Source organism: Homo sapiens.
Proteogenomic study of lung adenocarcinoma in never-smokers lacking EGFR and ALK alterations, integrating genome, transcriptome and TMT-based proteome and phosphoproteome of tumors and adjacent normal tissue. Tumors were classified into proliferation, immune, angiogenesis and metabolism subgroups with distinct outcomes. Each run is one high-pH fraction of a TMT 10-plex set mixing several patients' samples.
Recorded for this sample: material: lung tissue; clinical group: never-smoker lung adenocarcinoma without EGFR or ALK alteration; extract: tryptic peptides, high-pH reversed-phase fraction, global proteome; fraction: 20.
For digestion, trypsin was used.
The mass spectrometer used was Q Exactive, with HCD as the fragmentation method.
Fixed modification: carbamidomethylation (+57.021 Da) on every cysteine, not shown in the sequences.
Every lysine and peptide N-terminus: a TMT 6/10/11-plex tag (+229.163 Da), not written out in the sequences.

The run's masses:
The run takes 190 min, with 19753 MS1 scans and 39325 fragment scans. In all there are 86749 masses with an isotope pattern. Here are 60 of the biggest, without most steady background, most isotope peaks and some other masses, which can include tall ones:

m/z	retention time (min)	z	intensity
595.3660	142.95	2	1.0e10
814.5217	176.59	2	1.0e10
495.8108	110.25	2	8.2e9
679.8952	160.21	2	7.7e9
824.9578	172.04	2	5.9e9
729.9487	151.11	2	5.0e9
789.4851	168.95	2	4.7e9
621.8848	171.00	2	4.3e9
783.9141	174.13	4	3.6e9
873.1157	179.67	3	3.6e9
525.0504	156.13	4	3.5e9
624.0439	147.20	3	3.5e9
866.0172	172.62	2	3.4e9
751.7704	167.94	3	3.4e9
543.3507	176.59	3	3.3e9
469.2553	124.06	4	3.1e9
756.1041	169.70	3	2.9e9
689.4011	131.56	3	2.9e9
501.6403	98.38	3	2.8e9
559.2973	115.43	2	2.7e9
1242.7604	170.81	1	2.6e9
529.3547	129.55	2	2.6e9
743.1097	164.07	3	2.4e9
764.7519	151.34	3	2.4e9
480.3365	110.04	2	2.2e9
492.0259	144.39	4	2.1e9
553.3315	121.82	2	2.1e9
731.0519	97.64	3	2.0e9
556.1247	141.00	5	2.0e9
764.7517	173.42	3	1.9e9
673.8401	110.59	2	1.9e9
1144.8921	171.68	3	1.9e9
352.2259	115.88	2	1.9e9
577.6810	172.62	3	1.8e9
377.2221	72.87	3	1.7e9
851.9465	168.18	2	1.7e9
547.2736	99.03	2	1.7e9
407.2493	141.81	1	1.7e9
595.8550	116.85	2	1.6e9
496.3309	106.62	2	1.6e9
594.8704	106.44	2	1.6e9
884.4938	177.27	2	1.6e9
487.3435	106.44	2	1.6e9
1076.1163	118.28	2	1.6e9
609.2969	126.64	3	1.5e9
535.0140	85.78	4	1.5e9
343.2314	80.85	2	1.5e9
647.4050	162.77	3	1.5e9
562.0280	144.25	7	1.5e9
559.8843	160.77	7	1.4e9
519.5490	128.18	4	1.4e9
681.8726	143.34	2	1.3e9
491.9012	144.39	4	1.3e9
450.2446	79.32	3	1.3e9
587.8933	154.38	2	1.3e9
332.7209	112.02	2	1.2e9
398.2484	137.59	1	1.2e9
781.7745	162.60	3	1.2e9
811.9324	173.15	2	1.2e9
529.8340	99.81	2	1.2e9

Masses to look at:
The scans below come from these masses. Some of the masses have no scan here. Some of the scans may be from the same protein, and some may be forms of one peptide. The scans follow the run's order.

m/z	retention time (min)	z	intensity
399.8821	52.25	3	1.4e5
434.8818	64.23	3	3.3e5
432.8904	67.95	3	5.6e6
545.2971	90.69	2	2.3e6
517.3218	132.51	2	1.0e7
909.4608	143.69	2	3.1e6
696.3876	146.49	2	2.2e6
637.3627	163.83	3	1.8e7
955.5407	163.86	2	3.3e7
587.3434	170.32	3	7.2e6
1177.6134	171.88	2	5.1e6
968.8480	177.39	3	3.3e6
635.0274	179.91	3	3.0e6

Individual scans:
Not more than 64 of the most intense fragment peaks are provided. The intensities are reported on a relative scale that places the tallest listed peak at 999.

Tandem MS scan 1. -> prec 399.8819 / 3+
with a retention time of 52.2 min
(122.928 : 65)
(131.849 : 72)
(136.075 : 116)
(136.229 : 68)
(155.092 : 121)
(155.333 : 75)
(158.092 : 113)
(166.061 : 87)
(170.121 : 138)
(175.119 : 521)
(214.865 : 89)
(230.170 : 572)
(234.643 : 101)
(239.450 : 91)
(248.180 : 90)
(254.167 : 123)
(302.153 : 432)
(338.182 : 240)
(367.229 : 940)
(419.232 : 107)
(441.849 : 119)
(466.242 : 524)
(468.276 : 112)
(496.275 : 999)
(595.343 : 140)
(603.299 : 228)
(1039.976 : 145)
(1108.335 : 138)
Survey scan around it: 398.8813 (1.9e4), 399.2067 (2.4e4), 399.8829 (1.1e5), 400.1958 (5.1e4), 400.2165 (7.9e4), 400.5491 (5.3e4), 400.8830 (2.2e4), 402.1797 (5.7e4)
Interpretation: HEVHQYR (almost certain, 99%)
Source protein: Dual specificity protein phosphatase 22 (DUSP22, Q9NRW4)
Explained peaks: Y immonium (136.075), y1-NH3 (158.092), y1 (175.119), intact tag (230.170), y4++ (302.153), y2 (338.182), b1 (367.229), y3 (466.242), a2 (468.276), b2 (496.275), b3 (595.343), y4 (603.299)

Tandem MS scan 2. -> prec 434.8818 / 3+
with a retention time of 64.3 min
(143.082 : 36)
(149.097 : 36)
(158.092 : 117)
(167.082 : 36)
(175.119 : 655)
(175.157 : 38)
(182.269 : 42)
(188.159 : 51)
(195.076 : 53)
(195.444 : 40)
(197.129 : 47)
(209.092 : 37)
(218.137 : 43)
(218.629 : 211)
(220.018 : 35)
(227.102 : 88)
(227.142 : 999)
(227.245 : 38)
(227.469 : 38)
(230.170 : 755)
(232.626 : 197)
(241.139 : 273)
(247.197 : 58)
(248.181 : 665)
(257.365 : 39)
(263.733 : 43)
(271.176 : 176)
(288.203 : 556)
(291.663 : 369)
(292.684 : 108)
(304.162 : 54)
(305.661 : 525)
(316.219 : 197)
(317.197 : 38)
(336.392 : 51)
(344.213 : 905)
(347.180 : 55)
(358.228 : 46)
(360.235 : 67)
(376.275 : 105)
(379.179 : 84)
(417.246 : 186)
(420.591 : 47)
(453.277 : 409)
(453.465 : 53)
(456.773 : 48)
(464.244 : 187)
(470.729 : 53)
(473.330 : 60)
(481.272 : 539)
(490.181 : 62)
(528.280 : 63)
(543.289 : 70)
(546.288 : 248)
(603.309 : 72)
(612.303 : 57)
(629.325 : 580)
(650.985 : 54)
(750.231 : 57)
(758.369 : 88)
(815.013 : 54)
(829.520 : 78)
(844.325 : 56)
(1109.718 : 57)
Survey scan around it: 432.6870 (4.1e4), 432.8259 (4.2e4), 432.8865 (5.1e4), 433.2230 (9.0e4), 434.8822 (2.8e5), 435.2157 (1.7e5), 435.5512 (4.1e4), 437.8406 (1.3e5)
Interpretation: NHEM[+15.9949]EEIR (almost certain, 99%)
Source protein: Structural maintenance of chromosomes protein 1A (SMC1A, Q14683)
Explained peaks: y1-NH3 (158.092), y1 (175.119), intact tag (230.170), b2-NH3++ (232.626), b2++ (241.139), y2-NH3 (271.176), y2 (288.203), b3++ (305.661), a1 (316.219), b1 (344.213), b4++ (379.179), y3 (417.246), a2 (453.277), b2-NH3 (464.244), b2 (481.272), y4-H2O (528.280), y4 (546.288), y5-CH4SO (629.325), y6-CH4SO (758.369)

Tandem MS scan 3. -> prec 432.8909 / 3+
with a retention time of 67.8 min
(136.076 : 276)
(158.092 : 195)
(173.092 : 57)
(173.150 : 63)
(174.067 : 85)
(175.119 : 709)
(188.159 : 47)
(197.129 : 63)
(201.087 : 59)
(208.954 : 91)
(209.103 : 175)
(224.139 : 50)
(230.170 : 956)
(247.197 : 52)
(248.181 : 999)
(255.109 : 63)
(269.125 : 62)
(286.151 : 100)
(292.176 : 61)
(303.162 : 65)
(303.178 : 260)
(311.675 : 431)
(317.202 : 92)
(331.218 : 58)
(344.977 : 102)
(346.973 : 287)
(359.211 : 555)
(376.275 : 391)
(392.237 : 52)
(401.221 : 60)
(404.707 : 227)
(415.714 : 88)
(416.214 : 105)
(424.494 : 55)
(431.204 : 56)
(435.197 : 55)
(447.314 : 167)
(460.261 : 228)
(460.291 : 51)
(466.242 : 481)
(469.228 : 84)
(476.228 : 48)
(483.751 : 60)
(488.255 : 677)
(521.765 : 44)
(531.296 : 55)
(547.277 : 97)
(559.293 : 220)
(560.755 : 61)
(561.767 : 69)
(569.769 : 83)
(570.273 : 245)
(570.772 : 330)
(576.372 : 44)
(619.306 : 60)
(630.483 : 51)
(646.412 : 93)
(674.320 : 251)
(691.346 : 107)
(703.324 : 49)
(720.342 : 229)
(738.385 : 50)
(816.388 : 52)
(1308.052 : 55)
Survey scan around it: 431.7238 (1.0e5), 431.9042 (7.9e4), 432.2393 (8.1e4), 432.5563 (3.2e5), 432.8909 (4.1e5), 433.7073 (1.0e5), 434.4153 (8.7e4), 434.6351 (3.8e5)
Interpretation: EEADRYQR selected as M+1 (almost certain, 99%)
Source protein: Structural maintenance of chromosomes protein 1A (SMC1A, Q14683)
Explained peaks: Y immonium (136.076), y1-NH3 (158.092), internal EA-CO (173.092), y1 (175.119), internal EA (201.087), intact tag (230.170), y2-NH3 (286.151), y4-NH3++ (303.162), y2 (303.178), y4++ (311.675), a1 (331.218), b1 (359.211), y6++ (404.707), b5++ (415.714), b5++ isotope (416.214), internal DRY (435.197), a2 (460.261), y3 (466.242), y7++ (469.228), b2 (488.255), a3 (531.296), b3 (559.293), b4 (674.320), y5-NH3 (720.342)

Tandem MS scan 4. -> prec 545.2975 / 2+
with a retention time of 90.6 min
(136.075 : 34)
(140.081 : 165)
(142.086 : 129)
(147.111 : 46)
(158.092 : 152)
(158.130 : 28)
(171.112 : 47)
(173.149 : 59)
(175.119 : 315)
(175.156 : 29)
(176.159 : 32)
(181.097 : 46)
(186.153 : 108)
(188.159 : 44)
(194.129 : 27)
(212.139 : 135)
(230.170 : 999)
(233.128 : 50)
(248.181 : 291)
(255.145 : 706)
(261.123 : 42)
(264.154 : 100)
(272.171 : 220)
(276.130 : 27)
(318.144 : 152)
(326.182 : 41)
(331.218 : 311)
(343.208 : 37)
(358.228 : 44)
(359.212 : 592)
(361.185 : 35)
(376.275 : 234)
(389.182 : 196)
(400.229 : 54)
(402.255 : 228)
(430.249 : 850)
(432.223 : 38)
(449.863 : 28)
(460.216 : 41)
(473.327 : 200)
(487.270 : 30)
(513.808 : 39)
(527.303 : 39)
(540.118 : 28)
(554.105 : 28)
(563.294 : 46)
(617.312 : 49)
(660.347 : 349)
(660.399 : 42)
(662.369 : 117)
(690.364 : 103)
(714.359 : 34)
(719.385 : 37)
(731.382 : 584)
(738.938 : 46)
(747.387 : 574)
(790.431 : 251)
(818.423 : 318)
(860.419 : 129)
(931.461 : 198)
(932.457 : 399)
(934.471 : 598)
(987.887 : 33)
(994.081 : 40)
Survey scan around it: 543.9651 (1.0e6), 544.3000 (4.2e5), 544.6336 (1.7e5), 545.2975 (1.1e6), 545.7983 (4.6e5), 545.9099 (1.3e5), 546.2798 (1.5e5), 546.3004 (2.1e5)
Interpretation: EAPYGAPR (almost certain, 99%)
Source protein: Latent-transforming growth factor beta-binding protein 4 (LTBP4, Q8N2S1)
Explained peaks: Y immonium (136.075), y1-NH3 (158.092), y1 (175.119), intact tag (230.170), internal PY-CO (233.128), y2-NH3 (255.145), internal PY (261.123), y2 (272.171), internal PYG (318.144), y3-NH3 (326.182), a1 (331.218), y3 (343.208), b1 (359.212), internal APYG (389.182), y4 (400.229), a2 (402.255), b2 (430.249), b3 (527.303), y5 (563.294), y6 (660.347), a4 (662.369), b4 (690.364), y7-NH3 (714.359), y7 (731.382), b5 (747.387), a6 (790.431), b6 (818.423)

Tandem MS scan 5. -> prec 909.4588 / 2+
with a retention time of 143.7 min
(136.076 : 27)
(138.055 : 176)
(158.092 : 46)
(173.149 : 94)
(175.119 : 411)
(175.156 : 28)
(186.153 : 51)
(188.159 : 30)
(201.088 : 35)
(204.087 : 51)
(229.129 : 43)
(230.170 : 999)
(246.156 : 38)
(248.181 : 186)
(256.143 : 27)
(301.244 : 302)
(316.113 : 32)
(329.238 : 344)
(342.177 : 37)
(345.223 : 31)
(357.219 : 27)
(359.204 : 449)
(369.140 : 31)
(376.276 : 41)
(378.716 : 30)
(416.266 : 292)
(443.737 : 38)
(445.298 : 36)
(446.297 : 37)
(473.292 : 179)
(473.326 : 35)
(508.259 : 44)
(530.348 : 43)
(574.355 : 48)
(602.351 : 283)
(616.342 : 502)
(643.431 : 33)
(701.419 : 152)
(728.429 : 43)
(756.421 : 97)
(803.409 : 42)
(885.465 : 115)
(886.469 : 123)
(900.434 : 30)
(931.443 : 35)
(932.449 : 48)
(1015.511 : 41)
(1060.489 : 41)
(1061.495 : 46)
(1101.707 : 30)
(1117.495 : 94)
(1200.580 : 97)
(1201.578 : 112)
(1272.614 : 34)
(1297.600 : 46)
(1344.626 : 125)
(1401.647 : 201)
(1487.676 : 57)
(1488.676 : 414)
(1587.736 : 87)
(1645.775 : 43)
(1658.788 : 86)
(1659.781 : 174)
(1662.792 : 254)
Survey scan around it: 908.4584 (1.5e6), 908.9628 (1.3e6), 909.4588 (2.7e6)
Interpretation: VSGPWEEADAEAVAR selected as M+2 (almost certain, 99%)
Source protein: Latent-transforming growth factor beta-binding protein 4 (LTBP4, Q8N2S1)
Explained peaks: y1-NH3 (158.092), y1 (175.119), y2-NH3 (229.129), intact tag (230.170), y2 (246.156), a1 (301.244), internal EAD (316.113), b1 (329.238), y3 (345.223), b2 (416.266), a3 (445.298), b3 (473.292), y6 (616.342), a5 (728.429), b5 (756.421), b6 (885.465), b6 isotope (886.469), y9 (931.443), y9 isotope (932.449), y10 (1060.489), y10 isotope (1061.495), b9 (1200.580), b9 isotope (1201.578), y14 (1487.676), y14 isotope (1488.676)

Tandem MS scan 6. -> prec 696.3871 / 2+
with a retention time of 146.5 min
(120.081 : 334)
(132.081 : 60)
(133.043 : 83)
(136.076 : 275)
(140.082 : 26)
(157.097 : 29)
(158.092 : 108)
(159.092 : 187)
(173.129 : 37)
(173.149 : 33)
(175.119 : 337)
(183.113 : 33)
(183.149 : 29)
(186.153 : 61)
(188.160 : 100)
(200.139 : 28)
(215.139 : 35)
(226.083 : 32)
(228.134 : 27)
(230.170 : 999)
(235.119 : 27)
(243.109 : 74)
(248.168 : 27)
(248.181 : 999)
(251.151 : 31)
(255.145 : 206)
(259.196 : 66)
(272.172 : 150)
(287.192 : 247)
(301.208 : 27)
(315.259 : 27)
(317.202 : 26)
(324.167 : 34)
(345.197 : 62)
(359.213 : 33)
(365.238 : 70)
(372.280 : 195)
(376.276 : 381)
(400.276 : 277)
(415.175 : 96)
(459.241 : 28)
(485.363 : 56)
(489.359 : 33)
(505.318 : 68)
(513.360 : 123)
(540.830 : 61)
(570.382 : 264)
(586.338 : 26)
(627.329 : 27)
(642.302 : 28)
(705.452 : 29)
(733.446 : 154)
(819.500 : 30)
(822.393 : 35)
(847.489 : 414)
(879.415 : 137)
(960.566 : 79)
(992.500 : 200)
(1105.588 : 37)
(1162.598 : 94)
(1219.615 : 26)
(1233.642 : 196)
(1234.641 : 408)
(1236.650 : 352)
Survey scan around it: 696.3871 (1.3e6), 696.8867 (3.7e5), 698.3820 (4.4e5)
Interpretation: GILGYNICPR (almost certain, 99%)
Source protein: Isoform 2 of Synaptopodin (SYNPO, Q8N3V7-2)
Explained peaks: C(cam) immonium (133.043), Y immonium (136.076), y1-NH3 (158.092), y1 (175.119), intact tag (230.170), y2-NH3 (255.145), a1 (259.196), y2 (272.172), b1 (287.192), a2 (372.280), b2 (400.276), y3-NH3 (415.175), a3 (485.363), b3 (513.360), b4 (570.382), y5-NH3 (642.302), a5 (705.452), b5 (733.446), y6 (822.393), b6 (847.489), y7 (879.415), b7 (960.566), y8 (992.500), y9 (1105.588)

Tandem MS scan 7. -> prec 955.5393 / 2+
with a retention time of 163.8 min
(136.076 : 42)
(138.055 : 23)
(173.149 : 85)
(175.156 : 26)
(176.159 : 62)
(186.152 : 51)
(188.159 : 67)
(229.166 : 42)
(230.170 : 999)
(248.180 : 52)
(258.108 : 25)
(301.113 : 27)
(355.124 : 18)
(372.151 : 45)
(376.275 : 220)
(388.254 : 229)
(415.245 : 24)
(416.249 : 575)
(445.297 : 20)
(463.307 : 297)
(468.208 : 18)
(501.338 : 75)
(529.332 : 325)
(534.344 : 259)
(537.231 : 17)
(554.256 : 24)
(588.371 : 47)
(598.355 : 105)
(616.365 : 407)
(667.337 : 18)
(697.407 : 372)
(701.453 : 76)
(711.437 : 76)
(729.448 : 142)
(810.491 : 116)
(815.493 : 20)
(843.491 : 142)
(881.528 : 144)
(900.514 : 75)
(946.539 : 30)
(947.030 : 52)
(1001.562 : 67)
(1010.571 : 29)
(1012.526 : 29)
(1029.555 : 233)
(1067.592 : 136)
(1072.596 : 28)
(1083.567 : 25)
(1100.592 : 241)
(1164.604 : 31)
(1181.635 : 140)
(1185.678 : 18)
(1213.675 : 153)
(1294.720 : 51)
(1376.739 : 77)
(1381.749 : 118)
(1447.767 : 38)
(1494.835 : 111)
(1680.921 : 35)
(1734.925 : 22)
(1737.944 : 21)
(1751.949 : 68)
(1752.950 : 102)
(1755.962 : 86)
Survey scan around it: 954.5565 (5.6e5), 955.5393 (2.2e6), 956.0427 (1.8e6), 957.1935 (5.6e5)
Interpretation: WLSINGEAIYASK (almost certain, 99%)
Source protein: Tissue alpha-L-fucosidase (FUCA1, P04066)
Explained peaks: Y immonium (136.076), intact tag (230.170), internal GEA (258.108), internal NGE (301.113), internal NGEA (372.151), y1 (376.275), a1 (388.254), b1 (416.249), y2-H2O (445.297), y2 (463.307), a2 (501.338), b2 (529.332), y3 (534.344), a3 (588.371), b3-H2O (598.355), b3 (616.365), y4 (697.407), a4 (701.453), b4-H2O (711.437), b4 (729.448), y5 (810.491), a5 (815.493), b5 (843.491), y6 (881.528), b6 (900.514), p-H2O++ (946.539), p-NH3++ (947.030), a7 (1001.562), y7 (1010.571), b7-NH3 (1012.526), b7 (1029.555), y8 (1067.592), a8 (1072.596), b8-NH3 (1083.567), b8 (1100.592), y9-NH3 (1164.604), y9 (1181.635), a9 (1185.678), b9 (1213.675), y10 (1294.720), b10 (1376.739), y11 (1381.749), b11 (1447.767), y12 (1494.835)

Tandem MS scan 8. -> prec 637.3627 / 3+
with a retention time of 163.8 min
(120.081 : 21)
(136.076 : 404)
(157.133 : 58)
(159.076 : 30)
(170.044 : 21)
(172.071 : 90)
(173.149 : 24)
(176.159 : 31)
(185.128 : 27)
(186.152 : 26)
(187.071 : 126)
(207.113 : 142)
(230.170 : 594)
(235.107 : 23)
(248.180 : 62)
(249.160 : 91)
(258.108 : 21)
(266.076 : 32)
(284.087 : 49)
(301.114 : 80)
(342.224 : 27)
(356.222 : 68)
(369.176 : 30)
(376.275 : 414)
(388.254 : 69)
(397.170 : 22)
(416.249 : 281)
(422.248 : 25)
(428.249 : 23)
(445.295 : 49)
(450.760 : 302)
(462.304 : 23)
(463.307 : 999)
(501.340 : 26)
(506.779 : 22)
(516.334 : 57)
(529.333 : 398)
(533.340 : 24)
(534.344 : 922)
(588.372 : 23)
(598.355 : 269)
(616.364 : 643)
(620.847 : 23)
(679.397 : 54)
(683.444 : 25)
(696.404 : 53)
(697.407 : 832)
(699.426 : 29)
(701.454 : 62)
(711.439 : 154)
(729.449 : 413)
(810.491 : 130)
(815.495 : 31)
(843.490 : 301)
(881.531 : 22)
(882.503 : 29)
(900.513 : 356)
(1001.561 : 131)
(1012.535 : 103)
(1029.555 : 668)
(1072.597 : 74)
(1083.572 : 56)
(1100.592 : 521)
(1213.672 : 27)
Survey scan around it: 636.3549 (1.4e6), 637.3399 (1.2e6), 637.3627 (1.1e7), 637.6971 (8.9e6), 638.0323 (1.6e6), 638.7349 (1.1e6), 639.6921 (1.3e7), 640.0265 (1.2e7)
Same neutral mass as scan 7, at another charge and at about the same time. Recurring here: that scan's b8, b9, y1, y2, y3, y4, y5 and y6.
Interpretation: WLSINGEAIYASK (almost certain, 99%)
Source protein: Tissue alpha-L-fucosidase (FUCA1, P04066)
Explained peaks: Y immonium (136.076), internal AI-CO (157.133), internal AS (159.076), internal NG (172.071), internal AI (185.128), internal GE (187.071), internal YA-CO (207.113), intact tag (230.170), internal YA (235.107), internal GEA (258.108), internal NGE (301.114), y1 (376.275), a1 (388.254), b1 (416.249), internal LSIN (428.249), y2-H2O (445.295), y2 (463.307), a2 (501.340), y3-H2O (516.334), b2 (529.333), y3 (534.344), a3 (588.372), b3-H2O (598.355), b3 (616.364), y4-H2O (679.397), y4 (697.407), a4 (701.454), b4-H2O (711.439), b4 (729.449), y5 (810.491), a5 (815.495), b5 (843.490), y6 (881.531), b6-H2O (882.503), b6 (900.513), a7 (1001.561), b7-NH3 (1012.535), b7 (1029.555), a8 (1072.597), b8-NH3 (1083.572), b8 (1100.592), b9 (1213.672)

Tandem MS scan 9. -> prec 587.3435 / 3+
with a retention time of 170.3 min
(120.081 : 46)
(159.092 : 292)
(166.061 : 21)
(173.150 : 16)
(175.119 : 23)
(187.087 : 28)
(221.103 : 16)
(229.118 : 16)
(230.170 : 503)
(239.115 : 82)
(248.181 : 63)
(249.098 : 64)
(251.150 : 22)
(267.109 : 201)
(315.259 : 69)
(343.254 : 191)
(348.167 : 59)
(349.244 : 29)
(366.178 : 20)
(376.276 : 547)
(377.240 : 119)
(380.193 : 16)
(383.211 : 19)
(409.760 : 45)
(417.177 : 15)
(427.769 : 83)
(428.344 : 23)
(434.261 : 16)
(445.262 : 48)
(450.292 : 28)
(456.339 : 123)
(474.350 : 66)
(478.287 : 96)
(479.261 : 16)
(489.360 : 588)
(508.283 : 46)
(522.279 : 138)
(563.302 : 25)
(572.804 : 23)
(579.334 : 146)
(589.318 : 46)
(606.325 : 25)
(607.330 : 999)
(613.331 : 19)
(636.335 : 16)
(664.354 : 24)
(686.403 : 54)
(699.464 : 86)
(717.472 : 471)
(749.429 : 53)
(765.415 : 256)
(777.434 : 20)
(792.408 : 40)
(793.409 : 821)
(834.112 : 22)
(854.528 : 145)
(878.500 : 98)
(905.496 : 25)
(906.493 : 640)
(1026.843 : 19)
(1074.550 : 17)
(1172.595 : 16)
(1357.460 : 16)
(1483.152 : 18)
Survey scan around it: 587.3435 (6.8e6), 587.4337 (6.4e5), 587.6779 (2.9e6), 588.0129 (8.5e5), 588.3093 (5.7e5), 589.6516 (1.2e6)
Interpretation: FTEWLHEVLK (almost certain, 99%)
Source protein: Transcriptional regulator QRICH1 (QRICH1, Q2TAL8)
Explained peaks: F immonium (120.081), W immonium (159.092), internal EV (229.118), intact tag (230.170), internal HE-CO (239.115), internal HE-H2O (249.098), internal LH (251.150), internal HE (267.109), internal HEV-H2O (348.167), a1 (349.244), internal HEV (366.178), y1 (376.276), b1 (377.240), internal LHE (380.193), internal TEW (417.177), y5++ (427.769), a2 (450.292), b2 (478.287), internal LHEV (479.261), y2 (489.360), b6++ (522.279), a3 (579.334), b3-H2O (589.318), b3 (607.330), b8++ (636.335), y4-H2O (699.464), y4 (717.472), a4 (765.415), b4 (793.409), y5 (854.528), a5 (878.500), b5 (906.493), b7 (1172.595)

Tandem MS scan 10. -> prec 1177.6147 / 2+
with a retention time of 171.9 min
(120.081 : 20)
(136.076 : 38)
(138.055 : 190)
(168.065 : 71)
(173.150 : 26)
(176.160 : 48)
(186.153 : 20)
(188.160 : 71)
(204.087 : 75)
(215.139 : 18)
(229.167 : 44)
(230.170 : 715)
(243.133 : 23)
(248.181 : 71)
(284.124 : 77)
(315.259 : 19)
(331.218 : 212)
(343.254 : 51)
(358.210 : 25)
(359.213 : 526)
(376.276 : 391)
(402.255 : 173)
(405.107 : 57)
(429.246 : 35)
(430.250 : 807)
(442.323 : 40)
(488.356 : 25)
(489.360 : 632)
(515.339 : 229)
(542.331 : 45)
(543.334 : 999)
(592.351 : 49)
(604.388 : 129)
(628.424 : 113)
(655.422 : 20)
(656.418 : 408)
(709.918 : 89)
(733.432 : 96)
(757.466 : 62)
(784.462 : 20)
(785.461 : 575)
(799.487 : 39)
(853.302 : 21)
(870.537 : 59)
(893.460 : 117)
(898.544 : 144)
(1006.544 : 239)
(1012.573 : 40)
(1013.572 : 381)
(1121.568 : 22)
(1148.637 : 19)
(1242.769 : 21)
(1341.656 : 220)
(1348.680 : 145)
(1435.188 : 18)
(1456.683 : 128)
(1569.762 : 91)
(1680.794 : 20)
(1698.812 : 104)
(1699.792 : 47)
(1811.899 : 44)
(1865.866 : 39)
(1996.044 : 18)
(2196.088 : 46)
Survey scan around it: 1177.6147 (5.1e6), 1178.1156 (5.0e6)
Interpretation: EALIEIDYGDLCEDLK (almost certain, 99%)
Source protein: Structural maintenance of chromosomes protein 1A (SMC1A, Q14683)
Explained peaks: Y immonium (136.076), internal IE-CO (215.139), intact tag (230.170), internal IE (243.133), a1 (331.218), b1 (359.213), y1 (376.276), a2 (402.255), internal CED (405.107), b2 (430.250), y2 (489.360), a3 (515.339), b3 (543.334), y3 (604.388), a4 (628.424), b4 (656.418), y4 (733.432), a5 (757.466), b5 (785.461), y5 (893.460), b6 (898.544), y6 (1006.544), b7 (1013.572), y7 (1121.568), y9 (1341.656), b10 (1348.680), y10 (1456.683), y11 (1569.762), y12-H2O (1680.794), y12 (1698.812), y13 (1811.899), b14 (1865.866)

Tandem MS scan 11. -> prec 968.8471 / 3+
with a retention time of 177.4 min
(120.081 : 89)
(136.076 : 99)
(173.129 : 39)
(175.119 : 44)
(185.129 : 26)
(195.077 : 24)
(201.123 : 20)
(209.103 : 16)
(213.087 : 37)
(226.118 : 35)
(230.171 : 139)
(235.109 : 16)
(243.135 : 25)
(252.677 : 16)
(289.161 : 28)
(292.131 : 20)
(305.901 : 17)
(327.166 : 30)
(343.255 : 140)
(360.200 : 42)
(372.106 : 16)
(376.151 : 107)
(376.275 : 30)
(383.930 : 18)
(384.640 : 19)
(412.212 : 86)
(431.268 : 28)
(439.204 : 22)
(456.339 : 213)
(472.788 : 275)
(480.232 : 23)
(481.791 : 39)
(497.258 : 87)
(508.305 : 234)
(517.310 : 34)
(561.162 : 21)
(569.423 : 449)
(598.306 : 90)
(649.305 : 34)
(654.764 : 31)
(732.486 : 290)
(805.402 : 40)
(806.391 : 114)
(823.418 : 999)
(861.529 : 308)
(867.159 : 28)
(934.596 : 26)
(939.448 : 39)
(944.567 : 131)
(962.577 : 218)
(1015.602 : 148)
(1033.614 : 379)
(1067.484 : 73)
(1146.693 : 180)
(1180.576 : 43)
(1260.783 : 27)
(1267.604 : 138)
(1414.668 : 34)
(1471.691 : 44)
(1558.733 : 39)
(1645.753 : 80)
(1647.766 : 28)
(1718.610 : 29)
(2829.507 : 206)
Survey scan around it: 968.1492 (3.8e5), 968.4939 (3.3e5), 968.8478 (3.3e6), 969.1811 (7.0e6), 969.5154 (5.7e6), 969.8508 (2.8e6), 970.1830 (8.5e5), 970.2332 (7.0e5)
Interpretation: ILLYETALLSSGFSLEDPQTHANR (almost certain, 99%)
Source protein: Heat shock protein HSP 90-alpha (HSP90AA1, P07900)
Explained peaks: F immonium (120.081), Y immonium (136.076), internal LS-CO (173.129), y1 (175.119), internal AL (185.129), internal LS (201.123), internal HA (209.103), internal DP (213.087), internal PQ (226.118), intact tag (230.171), internal FS (235.109), internal LE (243.135), y2 (289.161), internal SGF (292.131), internal PQT (327.166), b1 (343.255), y3 (360.200), y7++ (412.212), b2 (456.339), y4-NH3 (480.232), y4 (497.258), b3 (569.423), y5 (598.306), internal PQTHAN (649.305), b4 (732.486), y7-H2O (805.402), y7-NH3 (806.391), y7 (823.418), b5 (861.529), b6-H2O (944.567), b6 (962.577), b7-H2O (1015.602), b7 (1033.614), y9 (1067.484), b8 (1146.693), y10 (1180.576), y11 (1267.604), y12 (1414.668), y13 (1471.691), y14 (1558.733), y15 (1645.753)

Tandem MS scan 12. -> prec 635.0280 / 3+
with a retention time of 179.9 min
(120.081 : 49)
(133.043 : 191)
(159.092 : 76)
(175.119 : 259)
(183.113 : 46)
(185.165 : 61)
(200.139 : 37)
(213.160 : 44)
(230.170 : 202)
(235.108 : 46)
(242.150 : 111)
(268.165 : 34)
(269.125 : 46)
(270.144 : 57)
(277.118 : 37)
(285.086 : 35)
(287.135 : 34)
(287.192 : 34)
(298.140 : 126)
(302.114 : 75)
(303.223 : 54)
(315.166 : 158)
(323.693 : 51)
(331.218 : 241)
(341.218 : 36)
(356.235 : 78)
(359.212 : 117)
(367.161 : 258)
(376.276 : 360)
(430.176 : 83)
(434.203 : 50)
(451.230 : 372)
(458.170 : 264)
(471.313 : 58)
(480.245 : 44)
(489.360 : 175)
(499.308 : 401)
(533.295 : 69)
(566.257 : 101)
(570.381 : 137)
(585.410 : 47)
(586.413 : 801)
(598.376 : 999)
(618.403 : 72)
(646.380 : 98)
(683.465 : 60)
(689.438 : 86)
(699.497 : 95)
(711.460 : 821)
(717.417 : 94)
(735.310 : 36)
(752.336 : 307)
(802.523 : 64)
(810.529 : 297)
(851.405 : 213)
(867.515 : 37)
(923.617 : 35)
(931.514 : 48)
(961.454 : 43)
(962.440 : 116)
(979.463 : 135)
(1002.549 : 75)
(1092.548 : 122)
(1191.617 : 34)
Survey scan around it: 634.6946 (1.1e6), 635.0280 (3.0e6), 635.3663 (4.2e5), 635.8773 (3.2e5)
Interpretation: TPAVLVLQVWDFER selected as M+1 (almost certain, 99%)
Source protein: Fer-1-like protein 6 (FER1L6, Q2WGJ9)
Explained peaks: F immonium (120.081), W immonium (159.092), y1 (175.119), internal VL-CO (185.165), internal VL (213.160), intact tag (230.170), internal LQ (242.150), internal PAV (268.165), internal FE (277.118), y2-NH3 (287.135), internal WD (302.114), a1 (303.223), b1 (331.218), internal VLQ (341.218), y3-NH3 (434.203), y3 (451.230), a3 (471.313), b3 (499.308), y4 (566.257), a4 (570.381), b4 (598.376), a5 (683.465), b5 (711.460), y5-NH3 (735.310), y5 (752.336), b6 (810.529), y6 (851.405), b7 (923.617), y7-H2O (961.454), y7-NH3 (962.440), y7 (979.463), y8 (1092.548), y9 (1191.617)

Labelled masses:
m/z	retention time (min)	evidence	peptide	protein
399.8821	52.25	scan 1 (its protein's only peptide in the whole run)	HEVHQYR	DUSP22 (rests on one peptide)
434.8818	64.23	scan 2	NHEM[+15.9949]EEIR	SMC1A
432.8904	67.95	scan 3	EEADRYQR selected as M+1	SMC1A
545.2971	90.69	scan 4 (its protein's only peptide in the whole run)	EAPYGAPR	LTBP4 (rests on one peptide)
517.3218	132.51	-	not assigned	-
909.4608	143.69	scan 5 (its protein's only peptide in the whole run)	VSGPWEEADAEAVAR selected as M+2	LTBP4 (rests on one peptide)
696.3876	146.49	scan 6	GILGYNICPR	SYNPO
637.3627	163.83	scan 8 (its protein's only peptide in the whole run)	WLSINGEAIYASK	FUCA1 (rests on one peptide)
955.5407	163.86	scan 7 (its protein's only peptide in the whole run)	WLSINGEAIYASK	FUCA1 (rests on one peptide)
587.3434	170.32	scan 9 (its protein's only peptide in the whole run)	FTEWLHEVLK	QRICH1 (rests on one peptide)
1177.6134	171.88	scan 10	EALIEIDYGDLCEDLK	SMC1A
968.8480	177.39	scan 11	ILLYETALLSSGFSLEDPQTHANR	HSP90AA1
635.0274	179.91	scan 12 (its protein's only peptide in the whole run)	TPAVLVLQVWDFER selected as M+1	FER1L6 (rests on one peptide)

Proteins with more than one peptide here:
- Scans 2, 3 and 10: 3 peptides of Structural maintenance of chromosomes protein 1A (SMC1A, Q14683). These scans cover residues 204-211, 888-895 and 976-991 of its 1233 residues.
- Scans 4 and 5: 2 peptides of Latent-transforming growth factor beta-binding protein 4 (LTBP4, Q8N2S1). These scans cover residues 240-254 and 1463-1470 of its 1624 residues.